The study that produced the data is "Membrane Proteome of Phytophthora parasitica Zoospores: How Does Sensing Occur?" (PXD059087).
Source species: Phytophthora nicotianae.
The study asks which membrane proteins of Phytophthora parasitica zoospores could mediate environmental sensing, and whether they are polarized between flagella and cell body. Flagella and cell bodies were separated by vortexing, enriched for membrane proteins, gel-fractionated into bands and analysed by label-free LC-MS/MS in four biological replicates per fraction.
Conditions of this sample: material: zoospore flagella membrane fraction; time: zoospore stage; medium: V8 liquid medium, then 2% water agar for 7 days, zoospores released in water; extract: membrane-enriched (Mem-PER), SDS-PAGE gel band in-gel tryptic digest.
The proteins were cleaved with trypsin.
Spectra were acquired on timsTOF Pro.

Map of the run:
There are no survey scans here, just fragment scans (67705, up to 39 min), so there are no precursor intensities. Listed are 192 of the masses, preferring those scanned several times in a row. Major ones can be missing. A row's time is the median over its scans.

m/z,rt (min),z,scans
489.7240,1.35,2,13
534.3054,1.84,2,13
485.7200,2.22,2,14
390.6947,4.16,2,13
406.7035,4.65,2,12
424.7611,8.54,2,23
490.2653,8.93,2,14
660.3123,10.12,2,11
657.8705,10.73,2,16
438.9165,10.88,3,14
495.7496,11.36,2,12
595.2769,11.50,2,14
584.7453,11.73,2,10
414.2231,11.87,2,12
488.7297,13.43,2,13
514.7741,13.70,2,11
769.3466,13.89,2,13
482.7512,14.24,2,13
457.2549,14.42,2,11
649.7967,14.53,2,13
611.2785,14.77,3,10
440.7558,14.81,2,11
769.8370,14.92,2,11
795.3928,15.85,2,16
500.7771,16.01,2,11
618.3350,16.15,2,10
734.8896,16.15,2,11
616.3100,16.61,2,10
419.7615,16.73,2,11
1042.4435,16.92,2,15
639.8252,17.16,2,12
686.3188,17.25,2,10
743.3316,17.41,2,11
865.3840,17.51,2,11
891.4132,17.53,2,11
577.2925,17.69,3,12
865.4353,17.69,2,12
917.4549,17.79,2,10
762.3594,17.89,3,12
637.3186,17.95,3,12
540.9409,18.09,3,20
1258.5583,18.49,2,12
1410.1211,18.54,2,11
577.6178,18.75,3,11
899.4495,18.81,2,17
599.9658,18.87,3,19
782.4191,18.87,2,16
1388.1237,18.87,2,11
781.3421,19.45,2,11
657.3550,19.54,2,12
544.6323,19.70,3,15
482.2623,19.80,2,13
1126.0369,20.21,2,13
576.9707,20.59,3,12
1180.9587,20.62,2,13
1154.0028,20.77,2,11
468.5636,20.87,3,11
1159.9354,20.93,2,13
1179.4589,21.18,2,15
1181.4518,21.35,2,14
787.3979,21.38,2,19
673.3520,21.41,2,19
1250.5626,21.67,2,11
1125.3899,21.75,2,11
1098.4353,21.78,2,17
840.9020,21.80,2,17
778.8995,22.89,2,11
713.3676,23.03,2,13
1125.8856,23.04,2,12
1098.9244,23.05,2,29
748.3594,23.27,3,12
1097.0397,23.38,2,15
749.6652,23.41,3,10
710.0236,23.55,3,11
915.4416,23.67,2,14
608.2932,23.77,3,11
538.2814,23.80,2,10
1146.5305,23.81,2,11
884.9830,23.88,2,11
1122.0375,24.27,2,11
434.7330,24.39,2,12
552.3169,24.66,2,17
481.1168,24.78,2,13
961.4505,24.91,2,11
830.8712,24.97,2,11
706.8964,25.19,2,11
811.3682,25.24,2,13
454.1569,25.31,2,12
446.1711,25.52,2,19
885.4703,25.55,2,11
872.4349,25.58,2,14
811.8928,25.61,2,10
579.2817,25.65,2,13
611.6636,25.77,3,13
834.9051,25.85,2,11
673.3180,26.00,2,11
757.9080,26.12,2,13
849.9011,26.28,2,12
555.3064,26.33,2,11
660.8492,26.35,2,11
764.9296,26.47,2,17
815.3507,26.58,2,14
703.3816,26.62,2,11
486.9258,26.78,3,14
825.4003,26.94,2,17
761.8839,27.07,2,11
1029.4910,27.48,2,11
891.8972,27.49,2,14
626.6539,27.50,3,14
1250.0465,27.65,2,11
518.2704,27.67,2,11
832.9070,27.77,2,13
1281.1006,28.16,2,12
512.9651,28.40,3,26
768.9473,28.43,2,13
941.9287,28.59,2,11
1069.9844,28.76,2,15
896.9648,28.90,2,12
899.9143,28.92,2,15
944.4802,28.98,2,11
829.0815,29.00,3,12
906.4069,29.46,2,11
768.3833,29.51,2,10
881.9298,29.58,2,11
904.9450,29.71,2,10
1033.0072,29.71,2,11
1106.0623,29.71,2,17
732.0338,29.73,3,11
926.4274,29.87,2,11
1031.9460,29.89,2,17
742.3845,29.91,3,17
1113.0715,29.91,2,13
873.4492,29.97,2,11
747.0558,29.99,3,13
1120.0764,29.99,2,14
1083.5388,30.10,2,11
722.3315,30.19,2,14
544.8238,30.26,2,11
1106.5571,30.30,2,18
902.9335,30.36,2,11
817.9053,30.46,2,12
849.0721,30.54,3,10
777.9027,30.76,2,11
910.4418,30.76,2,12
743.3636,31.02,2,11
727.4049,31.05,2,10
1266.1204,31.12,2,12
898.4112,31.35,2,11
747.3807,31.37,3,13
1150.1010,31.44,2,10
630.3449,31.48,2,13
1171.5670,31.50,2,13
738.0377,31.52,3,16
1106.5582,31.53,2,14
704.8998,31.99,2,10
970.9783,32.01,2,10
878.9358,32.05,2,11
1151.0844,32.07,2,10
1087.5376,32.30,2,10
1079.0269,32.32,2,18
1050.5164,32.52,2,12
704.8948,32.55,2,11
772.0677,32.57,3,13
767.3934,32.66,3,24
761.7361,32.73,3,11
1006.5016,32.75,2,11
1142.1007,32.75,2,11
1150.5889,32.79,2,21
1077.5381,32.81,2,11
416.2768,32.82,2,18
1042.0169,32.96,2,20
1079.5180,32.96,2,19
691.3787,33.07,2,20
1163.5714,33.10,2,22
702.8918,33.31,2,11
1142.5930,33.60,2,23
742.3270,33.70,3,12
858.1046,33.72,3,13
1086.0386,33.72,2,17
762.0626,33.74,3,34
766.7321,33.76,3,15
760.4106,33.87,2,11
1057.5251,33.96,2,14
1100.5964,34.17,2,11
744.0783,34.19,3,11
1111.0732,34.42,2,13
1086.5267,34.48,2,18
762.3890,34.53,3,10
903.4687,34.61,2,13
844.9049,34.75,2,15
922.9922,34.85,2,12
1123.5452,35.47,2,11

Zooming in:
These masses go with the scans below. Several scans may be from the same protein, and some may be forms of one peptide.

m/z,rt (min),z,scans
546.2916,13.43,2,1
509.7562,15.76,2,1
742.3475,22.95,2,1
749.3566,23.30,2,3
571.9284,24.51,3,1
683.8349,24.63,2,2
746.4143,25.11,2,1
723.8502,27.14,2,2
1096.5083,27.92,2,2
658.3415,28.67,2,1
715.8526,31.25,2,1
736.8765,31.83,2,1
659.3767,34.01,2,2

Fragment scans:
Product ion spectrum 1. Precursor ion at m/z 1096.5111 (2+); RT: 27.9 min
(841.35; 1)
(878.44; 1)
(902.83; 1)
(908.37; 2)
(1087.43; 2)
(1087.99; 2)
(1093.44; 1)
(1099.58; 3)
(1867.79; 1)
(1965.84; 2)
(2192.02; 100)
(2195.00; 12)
Sequence: ILVGYNN[Deamidated]NPIGGAESSEDEGR - less likely, 25% or ILVGYN[Deamidated]NNPIGGAESSEDEGR - less likely, 20% or ILVGYNNN[Deamidated]PIGGAESSEDEGR - less likely, 10%
From: Transmembrane 9 superfamily member (AM587_10009140, A0A0W8C3Z3), if the peptide is right
Peak assignments for the first candidate: 908.37: y_8 | 1087.99: parent-NH3++ | 1093.44: y_11 | 1099.58: b_10 | 1965.84: y_19 | 2192.02: parent

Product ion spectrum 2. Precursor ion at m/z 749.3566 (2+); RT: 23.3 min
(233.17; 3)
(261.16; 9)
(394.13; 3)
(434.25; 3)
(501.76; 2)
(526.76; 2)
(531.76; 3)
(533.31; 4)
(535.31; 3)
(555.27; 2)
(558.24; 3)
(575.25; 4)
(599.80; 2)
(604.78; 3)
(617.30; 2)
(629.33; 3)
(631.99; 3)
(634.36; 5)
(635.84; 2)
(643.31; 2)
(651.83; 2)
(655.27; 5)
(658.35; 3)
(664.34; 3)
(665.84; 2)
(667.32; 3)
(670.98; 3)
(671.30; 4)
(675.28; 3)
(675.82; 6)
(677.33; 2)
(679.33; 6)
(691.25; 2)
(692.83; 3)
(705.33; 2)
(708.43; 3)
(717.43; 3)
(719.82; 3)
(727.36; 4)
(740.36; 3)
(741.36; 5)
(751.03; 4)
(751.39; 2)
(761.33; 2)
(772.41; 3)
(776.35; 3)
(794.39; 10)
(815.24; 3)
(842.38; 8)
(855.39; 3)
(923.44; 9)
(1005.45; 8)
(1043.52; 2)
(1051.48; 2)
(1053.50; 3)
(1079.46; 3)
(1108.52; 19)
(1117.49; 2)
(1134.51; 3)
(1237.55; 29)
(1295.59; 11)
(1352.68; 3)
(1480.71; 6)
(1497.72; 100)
Sequence: FLEGQEC[Carbamidomethyl]TVLC[Propionamide]K - more likely than not, 70%
From: Transmembrane 9 superfamily member (AM587_10009140, A0A0W8C3Z3), if the peptide is right
Peak assignments: 261.16: b_2 | 533.31: y_4 | 634.36: y_5 | 675.82: y_11++ | 740.36: parent-H2O++ | 794.39: y_6 | 923.44: y_7 | 1051.48: y_8 | 1108.52: y_9 | 1237.55: y_10

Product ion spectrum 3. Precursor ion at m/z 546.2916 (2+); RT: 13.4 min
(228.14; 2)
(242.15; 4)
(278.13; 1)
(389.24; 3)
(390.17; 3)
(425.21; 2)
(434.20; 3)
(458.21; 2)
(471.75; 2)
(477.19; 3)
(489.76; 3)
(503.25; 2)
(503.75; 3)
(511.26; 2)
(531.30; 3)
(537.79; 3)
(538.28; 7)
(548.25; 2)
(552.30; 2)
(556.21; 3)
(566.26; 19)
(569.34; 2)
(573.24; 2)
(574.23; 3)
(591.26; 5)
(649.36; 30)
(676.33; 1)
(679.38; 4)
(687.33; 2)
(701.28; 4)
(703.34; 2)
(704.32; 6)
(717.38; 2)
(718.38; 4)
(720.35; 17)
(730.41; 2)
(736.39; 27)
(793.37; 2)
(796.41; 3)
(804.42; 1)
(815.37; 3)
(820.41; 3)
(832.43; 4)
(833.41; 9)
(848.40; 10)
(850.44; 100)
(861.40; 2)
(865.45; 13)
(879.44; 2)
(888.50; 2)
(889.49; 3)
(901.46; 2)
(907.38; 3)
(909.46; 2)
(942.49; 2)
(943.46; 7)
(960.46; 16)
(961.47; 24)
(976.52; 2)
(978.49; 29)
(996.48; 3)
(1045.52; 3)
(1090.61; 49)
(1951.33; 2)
Sequence: IQNSPYEIK - almost certain, 99%
From: Transmembrane 9 superfamily member (AM587_10009140, A0A0W8C3Z3)
Peak assignments: 242.15: b_2 | 389.24: y_3 | 390.17: int. PYE | 425.21: b_4-H2O | 489.76: y_8++ | 503.25: int. PYEI | 552.30: y_4 | 649.36: y_5 | 703.34: b_6 | 718.38: y_6-H2O | 736.39: y_6 | 815.37: b_7-NH3 | 832.43: y_7-H2O | 833.41: y_7-NH3 | 850.44: y_7 | 961.47: y_8-NH3 | 978.49: y_8

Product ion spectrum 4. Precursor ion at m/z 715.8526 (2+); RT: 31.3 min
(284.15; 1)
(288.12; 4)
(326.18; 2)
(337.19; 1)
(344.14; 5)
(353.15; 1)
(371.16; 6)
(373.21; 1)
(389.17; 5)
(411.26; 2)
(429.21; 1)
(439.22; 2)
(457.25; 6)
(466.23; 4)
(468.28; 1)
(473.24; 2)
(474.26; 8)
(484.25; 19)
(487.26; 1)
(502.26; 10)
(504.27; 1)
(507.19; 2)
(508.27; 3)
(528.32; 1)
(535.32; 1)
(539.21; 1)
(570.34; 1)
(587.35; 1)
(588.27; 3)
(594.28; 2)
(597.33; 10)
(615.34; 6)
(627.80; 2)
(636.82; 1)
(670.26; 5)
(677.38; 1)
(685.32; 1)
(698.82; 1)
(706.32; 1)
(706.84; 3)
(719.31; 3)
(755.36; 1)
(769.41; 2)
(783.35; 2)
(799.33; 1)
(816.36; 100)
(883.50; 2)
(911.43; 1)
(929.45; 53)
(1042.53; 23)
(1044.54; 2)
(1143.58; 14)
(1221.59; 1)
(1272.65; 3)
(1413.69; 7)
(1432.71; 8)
Sequence: SAETLLPMDYYK - almost certain, 99%
From: Transmembrane 9 superfamily member (AM587_10009140, A0A0W8C3Z3)
Peak assignments: 288.12: b_3 | 371.16: b_4-H2O | 389.17: b_4 | 473.24: y_3 | 474.26: a_5 | 484.25: b_5-H2O | 502.26: b_5 | 507.19: int. PMDY | 587.35: a_6 | 588.27: y_4 | 597.33: b_6-H2O | 615.34: b_6 | 636.82: y_10++ | 706.84: parent-H2O++ | 719.31: y_5 | 799.33: y_6-NH3 | 816.36: y_6 | 911.43: y_7-H2O | 929.45: y_7 | 1042.53: y_8 | 1143.58: y_9

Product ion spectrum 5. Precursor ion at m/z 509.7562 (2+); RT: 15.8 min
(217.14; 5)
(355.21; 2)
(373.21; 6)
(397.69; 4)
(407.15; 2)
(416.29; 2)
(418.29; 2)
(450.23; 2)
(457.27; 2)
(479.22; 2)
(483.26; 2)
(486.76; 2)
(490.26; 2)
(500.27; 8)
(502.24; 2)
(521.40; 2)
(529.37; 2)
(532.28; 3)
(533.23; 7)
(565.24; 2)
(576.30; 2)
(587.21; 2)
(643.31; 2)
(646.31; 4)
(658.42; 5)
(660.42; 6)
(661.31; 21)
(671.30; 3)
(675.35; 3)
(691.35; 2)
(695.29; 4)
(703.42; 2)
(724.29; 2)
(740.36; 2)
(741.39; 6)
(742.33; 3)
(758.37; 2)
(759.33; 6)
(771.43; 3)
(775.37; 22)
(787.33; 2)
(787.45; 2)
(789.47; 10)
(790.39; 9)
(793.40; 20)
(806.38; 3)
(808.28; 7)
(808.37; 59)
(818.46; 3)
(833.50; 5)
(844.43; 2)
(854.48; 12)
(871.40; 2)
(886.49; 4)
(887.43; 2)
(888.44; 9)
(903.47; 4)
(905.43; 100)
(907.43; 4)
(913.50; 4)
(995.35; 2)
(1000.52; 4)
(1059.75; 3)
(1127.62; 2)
Sequence: LPFC[Carbamidomethyl]QPEK - about even, 60%
From: Transmembrane 9 superfamily member (AM587_10009140, A0A0W8C3Z3), if the peptide is right
Peak assignments: 373.21: y_3 | 483.26: y_4-H2O | 646.31: b_5 | 661.31: y_5 | 808.37: y_6 | 905.43: y_7

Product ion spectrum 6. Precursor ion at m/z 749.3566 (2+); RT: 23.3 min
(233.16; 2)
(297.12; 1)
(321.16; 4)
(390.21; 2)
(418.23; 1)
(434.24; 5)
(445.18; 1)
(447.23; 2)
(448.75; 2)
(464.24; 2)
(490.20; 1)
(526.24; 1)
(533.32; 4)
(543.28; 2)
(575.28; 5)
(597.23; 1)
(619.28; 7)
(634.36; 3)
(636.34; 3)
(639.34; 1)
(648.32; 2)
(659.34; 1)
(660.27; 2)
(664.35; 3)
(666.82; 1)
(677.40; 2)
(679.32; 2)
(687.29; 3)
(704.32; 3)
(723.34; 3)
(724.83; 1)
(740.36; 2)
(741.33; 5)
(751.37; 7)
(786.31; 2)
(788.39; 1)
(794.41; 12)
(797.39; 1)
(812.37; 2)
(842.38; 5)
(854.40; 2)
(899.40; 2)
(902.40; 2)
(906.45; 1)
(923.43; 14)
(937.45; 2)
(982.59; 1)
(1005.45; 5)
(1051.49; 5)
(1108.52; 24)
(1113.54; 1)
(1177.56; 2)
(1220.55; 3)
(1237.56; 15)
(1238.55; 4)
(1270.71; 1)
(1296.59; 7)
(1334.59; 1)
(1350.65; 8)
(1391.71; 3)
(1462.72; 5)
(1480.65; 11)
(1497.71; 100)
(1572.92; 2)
Sequence: FLEGQEC[Carbamidomethyl]TVLC[Propionamide]K - more likely than not, 75%
From: Transmembrane 9 superfamily member (AM587_10009140, A0A0W8C3Z3), if the peptide is right
Peak assignments: 233.16: a_2 | 321.16: y_2 | 390.21: b_3 | 434.24: y_3 | 447.23: b_4 | 533.32: y_4 | 575.28: b_5 | 619.28: y_10++ | 634.36: y_5 | 666.82: y_11-H2O++ | 687.29: b_6-NH3 | 704.32: b_6 | 740.36: parent-H2O++ | 923.43: y_7 | 1051.49: y_8 | 1108.52: y_9 | 1177.56: b_10 | 1220.55: y_10-NH3 | 1237.56: y_10 | 1334.59: b_11-NH3 | 1350.65: y_11 | 1497.71: parent

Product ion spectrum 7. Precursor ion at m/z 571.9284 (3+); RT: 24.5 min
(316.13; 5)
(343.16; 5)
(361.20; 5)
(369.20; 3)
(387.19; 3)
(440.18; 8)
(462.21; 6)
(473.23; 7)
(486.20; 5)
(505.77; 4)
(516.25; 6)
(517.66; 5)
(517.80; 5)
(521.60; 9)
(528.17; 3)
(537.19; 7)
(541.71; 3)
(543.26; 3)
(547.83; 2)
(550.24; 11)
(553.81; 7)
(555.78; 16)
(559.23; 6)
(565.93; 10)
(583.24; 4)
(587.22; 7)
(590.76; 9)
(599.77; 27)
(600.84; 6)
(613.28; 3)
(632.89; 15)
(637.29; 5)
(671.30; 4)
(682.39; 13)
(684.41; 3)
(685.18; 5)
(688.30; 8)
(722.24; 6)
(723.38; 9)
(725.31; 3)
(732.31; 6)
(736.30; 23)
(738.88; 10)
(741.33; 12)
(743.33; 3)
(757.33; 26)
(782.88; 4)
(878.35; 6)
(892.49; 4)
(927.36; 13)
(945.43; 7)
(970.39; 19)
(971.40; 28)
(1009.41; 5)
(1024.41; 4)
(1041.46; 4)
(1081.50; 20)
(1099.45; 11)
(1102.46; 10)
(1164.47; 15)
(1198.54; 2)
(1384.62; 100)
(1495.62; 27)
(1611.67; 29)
Sequence: SIEWVQDNEHDWR - almost certain, 99%
From: Transmembrane 9 superfamily member (AM587_10009140, A0A0W8C3Z3)
Peak assignments: 343.16: int. VQD | 361.20: y_2 | 486.20: y_7++ | 516.25: b_4 | 541.71: y_8-NH3++ | 543.26: int. EWVQ | 565.93: parent-H2O+++ | 590.76: y_9-H2O++ | 599.77: y_9++ | 613.28: y_4 | 725.31: y_5-NH3 | 757.33: y_11++ | 971.40: y_7 | 1099.45: y_8 | 1198.54: y_9 | 1384.62: y_10 | 1495.62: y_11-H2O

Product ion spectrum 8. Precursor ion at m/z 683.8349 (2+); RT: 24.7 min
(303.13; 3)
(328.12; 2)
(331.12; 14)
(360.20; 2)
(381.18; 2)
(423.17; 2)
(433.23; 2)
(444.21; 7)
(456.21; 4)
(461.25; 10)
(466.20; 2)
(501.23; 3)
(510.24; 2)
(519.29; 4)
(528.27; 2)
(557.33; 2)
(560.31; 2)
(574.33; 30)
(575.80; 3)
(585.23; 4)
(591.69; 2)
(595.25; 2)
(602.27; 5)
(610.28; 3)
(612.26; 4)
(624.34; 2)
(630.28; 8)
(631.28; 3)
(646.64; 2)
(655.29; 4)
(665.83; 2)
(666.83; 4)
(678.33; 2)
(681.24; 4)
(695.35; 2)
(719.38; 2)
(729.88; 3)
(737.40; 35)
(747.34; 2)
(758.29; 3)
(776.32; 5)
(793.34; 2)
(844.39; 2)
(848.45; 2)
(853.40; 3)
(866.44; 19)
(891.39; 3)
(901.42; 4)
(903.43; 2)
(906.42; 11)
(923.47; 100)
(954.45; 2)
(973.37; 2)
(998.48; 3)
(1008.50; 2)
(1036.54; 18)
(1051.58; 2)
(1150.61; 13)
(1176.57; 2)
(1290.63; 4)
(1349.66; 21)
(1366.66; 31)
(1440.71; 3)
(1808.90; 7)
Sequence: SENLGEYLTANR - almost certain, 99%
From: Transmembrane 9 superfamily member (AM587_10009140, A0A0W8C3Z3)
Peak assignments: 303.13: a_3 | 331.12: b_3 | 360.20: y_3 | 444.21: b_4 | 461.25: y_4 | 501.23: b_5 | 574.33: y_5 | 575.80: y_10++ | 612.26: b_6-H2O | 630.28: b_6 | 719.38: y_6-H2O | 737.40: y_6 | 776.32: b_7-NH3 | 793.34: b_7 | 848.45: y_7-H2O | 866.44: y_7 | 906.42: b_8 | 923.47: y_8 | 1036.54: y_9 | 1150.61: y_10

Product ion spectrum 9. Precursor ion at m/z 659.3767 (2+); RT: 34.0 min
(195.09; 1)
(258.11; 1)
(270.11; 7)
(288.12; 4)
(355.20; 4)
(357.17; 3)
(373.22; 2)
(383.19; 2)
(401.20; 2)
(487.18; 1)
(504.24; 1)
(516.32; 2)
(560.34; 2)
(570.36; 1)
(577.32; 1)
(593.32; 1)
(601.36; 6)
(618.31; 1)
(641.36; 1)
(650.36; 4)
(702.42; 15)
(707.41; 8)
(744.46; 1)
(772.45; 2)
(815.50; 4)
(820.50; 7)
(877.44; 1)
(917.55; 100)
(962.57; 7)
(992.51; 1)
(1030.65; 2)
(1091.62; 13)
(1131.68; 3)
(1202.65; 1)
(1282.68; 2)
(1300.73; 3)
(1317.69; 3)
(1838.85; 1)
Sequence: GETLPIFVNSLK - almost certain, 99%
From: Transmembrane 9 superfamily member (AM587_10009140, A0A0W8C3Z3)
Peak assignments: 270.11: b_3-H2O | 288.12: b_3 | 383.19: b_4-H2O | 401.20: b_4 | 560.34: y_5 | 707.41: y_6 | 820.50: y_7 | 917.55: y_8 | 1030.65: y_9 | 1131.68: y_10

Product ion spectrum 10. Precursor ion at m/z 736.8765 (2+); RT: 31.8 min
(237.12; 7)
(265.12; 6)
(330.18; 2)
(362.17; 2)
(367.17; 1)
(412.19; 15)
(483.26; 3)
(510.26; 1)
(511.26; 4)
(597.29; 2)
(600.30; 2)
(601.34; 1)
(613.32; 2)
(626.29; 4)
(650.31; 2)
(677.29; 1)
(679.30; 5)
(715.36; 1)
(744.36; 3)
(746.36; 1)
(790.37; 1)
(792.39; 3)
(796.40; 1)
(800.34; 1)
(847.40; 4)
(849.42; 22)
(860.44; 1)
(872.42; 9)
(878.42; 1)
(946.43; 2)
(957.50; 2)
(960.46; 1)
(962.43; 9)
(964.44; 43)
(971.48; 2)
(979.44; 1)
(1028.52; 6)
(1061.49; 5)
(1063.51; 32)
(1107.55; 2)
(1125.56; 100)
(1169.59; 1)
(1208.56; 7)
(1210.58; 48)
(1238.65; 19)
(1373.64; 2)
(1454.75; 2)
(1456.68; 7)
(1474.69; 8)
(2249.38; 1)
Sequence: FSLPGVQMTTYTK - almost certain, 99%
From: Transmembrane 9 superfamily member (AM587_10009140, A0A0W8C3Z3)
Peak assignments: 330.18: b_3-H2O | 601.34: b_6 | 613.32: y_5 | 744.36: y_6 | 860.44: b_8 | 872.42: y_7 | 971.48: y_8 | 1028.52: y_9 | 1107.55: y_10-H2O | 1125.56: y_10 | 1208.56: b_11-NH3 | 1238.65: y_11

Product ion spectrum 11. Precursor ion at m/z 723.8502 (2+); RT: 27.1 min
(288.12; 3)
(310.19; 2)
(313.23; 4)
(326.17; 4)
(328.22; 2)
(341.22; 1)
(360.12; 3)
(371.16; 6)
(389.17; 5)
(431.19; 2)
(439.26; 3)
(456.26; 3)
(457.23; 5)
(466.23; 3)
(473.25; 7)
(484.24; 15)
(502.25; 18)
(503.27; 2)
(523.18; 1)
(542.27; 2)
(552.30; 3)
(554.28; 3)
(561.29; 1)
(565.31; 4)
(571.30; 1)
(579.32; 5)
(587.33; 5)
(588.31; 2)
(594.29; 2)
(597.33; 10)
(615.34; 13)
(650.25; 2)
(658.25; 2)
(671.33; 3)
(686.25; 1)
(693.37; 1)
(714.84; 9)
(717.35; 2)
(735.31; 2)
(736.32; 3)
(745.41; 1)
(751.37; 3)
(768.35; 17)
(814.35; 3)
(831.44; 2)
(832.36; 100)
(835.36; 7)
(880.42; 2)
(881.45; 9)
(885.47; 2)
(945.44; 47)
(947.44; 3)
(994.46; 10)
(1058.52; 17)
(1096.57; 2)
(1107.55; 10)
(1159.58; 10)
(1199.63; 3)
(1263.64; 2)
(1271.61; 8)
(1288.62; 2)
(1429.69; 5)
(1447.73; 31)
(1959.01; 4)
Against scan 4, the neutral mass is about 16.00 Da heavier. The peaks in common include that scan's b_3, b_4, b_5 and b_6. Moved by the same mass: scan 4's y_5 to 735.31, y_6 to 832.36, y_7 to 945.44, y_8 to 1058.52, y_9 to 1159.58.
Sequence: SAETLLPM[Oxidation]DYYK - almost certain, 99%
From: Transmembrane 9 superfamily member (AM587_10009140, A0A0W8C3Z3)
Peak assignments: 288.12: b_3 | 328.22: int. TLL | 360.12: int. PM[Oxidation]D | 371.16: b_4-H2O | 389.17: b_4 | 484.24: b_5-H2O | 502.25: b_5 | 597.33: b_6-H2O | 615.34: b_6 | 671.33: y_11-H2O++ | 686.25: int. PM[Oxidation]DYY | 714.84: parent-H2O++ | 735.31: y_5 | 768.35: y_6-CH4SO | 814.35: y_6-H2O | 832.36: y_6 | 881.45: y_7-CH4SO | 945.44: y_7 | 1058.52: y_8 | 1159.58: y_9 | 1271.61: y_10-NH3 | 1288.62: y_10

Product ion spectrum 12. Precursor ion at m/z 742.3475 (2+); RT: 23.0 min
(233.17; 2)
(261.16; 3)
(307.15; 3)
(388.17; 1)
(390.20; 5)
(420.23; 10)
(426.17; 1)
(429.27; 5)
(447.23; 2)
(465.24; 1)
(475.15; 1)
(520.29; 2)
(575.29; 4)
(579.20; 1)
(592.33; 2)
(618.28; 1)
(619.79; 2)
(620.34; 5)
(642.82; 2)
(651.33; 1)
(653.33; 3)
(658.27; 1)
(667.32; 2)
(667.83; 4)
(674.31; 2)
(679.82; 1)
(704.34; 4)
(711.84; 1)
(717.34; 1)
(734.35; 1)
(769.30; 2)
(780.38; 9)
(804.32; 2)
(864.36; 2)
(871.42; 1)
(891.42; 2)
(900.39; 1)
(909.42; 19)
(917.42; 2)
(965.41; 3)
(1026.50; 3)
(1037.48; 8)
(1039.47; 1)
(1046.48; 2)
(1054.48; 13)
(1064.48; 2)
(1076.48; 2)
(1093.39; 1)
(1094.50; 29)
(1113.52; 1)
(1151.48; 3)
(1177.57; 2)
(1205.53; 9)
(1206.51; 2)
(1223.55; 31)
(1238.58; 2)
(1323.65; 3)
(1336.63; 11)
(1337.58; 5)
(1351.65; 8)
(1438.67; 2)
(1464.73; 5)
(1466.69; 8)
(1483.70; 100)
Sequence: FLEGQEC[Carbamidomethyl]TVLC[Carbamidomethyl]K - almost certain, 99%
From: Transmembrane 9 superfamily member (AM587_10009140, A0A0W8C3Z3)
Peak assignments: 233.17: a_2 | 261.16: b_2 | 307.15: y_2 | 390.20: b_3 | 420.23: y_3 | 447.23: b_4 | 575.29: b_5 | 620.34: y_5 | 704.34: b_6 | 780.38: y_6 | 864.36: b_7 | 891.42: y_7-H2O | 909.42: y_7 | 965.41: b_8 | 1037.48: y_8 | 1046.48: b_9-H2O | 1064.48: b_9 | 1076.48: y_9-H2O | 1094.50: y_9 | 1177.57: b_10 | 1205.53: y_10-H2O | 1206.51: y_10-NH3 | 1223.55: y_10 | 1336.63: y_11 | 1337.58: b_11 | 1483.70: parent

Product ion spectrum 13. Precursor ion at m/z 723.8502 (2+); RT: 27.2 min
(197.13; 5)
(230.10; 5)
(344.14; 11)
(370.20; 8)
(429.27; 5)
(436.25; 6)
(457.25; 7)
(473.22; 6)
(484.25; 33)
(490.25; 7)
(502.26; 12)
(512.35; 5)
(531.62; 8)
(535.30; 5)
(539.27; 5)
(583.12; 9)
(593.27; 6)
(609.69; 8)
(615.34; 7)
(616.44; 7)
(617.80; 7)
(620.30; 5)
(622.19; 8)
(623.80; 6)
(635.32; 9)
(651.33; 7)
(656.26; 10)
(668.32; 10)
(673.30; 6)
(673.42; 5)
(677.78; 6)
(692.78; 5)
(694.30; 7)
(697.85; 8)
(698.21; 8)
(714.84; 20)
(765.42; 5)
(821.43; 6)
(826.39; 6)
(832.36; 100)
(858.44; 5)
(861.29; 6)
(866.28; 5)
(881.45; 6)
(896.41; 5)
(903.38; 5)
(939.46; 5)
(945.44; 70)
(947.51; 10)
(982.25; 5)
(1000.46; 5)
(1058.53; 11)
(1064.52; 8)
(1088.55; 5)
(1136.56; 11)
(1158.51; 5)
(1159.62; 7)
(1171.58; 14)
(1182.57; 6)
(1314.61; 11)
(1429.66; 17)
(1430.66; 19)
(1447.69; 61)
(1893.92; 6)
The same precursor as scan 11 and at about the same time. The peaks in common include that scan's b_5, b_6, y_6, y_7 and y_8.
Sequence: SAETLLPM[Oxidation]DYYK - highly likely, 90%
From: Transmembrane 9 superfamily member (AM587_10009140, A0A0W8C3Z3)
Peak assignments: 473.22: y_7++ | 484.25: b_5-H2O | 502.26: b_5 | 615.34: b_6 | 714.84: parent-H2O++ | 832.36: y_6 | 881.45: y_7-CH4SO | 945.44: y_7 | 1058.53: y_8

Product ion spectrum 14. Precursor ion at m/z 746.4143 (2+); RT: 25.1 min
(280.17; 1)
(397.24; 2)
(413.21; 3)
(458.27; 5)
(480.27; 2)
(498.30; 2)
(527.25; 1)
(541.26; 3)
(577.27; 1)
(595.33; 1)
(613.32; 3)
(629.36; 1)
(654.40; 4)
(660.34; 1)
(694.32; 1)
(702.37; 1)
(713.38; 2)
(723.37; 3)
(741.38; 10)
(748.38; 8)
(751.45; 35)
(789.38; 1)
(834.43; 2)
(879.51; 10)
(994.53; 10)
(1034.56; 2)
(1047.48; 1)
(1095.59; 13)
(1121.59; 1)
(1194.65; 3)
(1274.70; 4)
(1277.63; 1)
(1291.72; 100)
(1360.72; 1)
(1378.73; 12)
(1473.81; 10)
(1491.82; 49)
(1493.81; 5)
Sequence: LSPVTDQPPVSVPR - almost certain, 99%
From: Ankyrin repeat and FYVE domain-containing protein 1 (AM587_10007479, A0A0W8B0W4)
Peak assignments: 280.17: b_3-H2O | 397.24: b_4 | 413.21: int. PVTD | 458.27: y_4 | 498.30: b_5 | 541.26: int. PVTDQ | 613.32: b_6 | 654.40: y_6 | 713.38: a_7 | 723.37: b_7-H2O | 741.38: b_7 | 751.45: y_7 | 879.51: y_8 | 994.53: y_9 | 1034.56: b_10 | 1095.59: y_10 | 1121.59: b_11 | 1194.65: y_11 | 1274.70: y_12-NH3 | 1291.72: y_12 | 1360.72: y_13-H2O | 1378.73: y_13 | 1491.82: parent

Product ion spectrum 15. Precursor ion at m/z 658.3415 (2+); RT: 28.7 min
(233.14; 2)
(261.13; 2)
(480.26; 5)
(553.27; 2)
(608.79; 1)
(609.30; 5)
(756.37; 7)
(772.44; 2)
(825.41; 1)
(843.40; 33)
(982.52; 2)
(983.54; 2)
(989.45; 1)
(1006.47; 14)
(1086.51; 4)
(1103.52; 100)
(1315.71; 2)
Sequence: VIPYSFEYAAR - almost certain, 99%
From: Transmembrane 9 superfamily member (AM587_10009140, A0A0W8C3Z3)
Peak assignments: 261.13: int. PY | 480.26: y_4 | 609.30: y_5 | 756.37: y_6 | 843.40: y_7 | 989.45: y_8-NH3 | 1006.47: y_8 | 1103.52: y_9

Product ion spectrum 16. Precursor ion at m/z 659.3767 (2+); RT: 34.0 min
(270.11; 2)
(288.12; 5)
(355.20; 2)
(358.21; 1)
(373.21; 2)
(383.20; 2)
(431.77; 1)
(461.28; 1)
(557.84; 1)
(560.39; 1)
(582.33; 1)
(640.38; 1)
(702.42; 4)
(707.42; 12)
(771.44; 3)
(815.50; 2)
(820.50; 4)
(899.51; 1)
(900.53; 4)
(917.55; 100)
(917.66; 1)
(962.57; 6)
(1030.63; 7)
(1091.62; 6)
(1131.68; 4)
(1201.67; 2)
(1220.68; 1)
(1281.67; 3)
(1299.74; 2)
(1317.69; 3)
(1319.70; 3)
Same precursor as scan 9 and at about the same time. Recurring here: scan 9's b_3, y_6, y_7, y_8, y_9 and y_10.
Sequence: GETLPIFVNSLK - almost certain, 99%
From: Transmembrane 9 superfamily member (AM587_10009140, A0A0W8C3Z3)
Peak assignments: 270.11: b_3-H2O | 288.12: b_3 | 358.21: int. PIF | 383.20: b_4-H2O | 461.28: y_4 | 557.84: y_10-NH3++ | 707.42: y_6 | 820.50: y_7 | 900.53: y_8-NH3 | 917.55: y_8 | 1030.63: y_9 | 1131.68: y_10

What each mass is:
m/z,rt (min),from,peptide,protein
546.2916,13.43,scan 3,IQNSPYEIK,Transmembrane 9 superfamily member (A0A0W8C3Z3)
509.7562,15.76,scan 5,LPFC[Carbamidomethyl]QPEK (uncertain),"Transmembrane 9 superfamily member (A0A0W8C3Z3), if the peptide is right"
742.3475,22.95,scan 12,FLEGQEC[Carbamidomethyl]TVLC[Carbamidomethyl]K,Transmembrane 9 superfamily member (A0A0W8C3Z3)
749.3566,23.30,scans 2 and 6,FLEGQEC[Carbamidomethyl]TVLC[Propionamide]K (uncertain),"Transmembrane 9 superfamily member (A0A0W8C3Z3), if the peptide is right"
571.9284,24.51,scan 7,SIEWVQDNEHDWR,Transmembrane 9 superfamily member (A0A0W8C3Z3)
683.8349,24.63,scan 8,SENLGEYLTANR,Transmembrane 9 superfamily member (A0A0W8C3Z3)
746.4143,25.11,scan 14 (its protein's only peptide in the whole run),LSPVTDQPPVSVPR,Ankyrin repeat and FYVE domain-containing protein 1 (A0A0W8B0W4) (rests on one peptide)
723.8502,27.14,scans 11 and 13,SAETLLPM[Oxidation]DYYK,Transmembrane 9 superfamily member (A0A0W8C3Z3)
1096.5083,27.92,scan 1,ILVGYNN[Deamidated]NPIGGAESSEDEGR (only a guess),"Transmembrane 9 superfamily member (A0A0W8C3Z3), if the peptide is right"
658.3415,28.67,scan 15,VIPYSFEYAAR,Transmembrane 9 superfamily member (A0A0W8C3Z3)
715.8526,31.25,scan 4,SAETLLPMDYYK,Transmembrane 9 superfamily member (A0A0W8C3Z3)
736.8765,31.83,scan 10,FSLPGVQMTTYTK,Transmembrane 9 superfamily member (A0A0W8C3Z3)
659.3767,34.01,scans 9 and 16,GETLPIFVNSLK,Transmembrane 9 superfamily member (A0A0W8C3Z3)

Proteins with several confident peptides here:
- Scans 3, 4, 7, 8, 9, 10, 11, 12, 13, 15 and 16: 8 peptides of Transmembrane 9 superfamily member (AM587_10009140, A0A0W8C3Z3). These scans cover residues 27-63, 76-108, 198-208 and 247-259 of its 643 residues. Scans 1, 2, 5 and 6 may belong here too.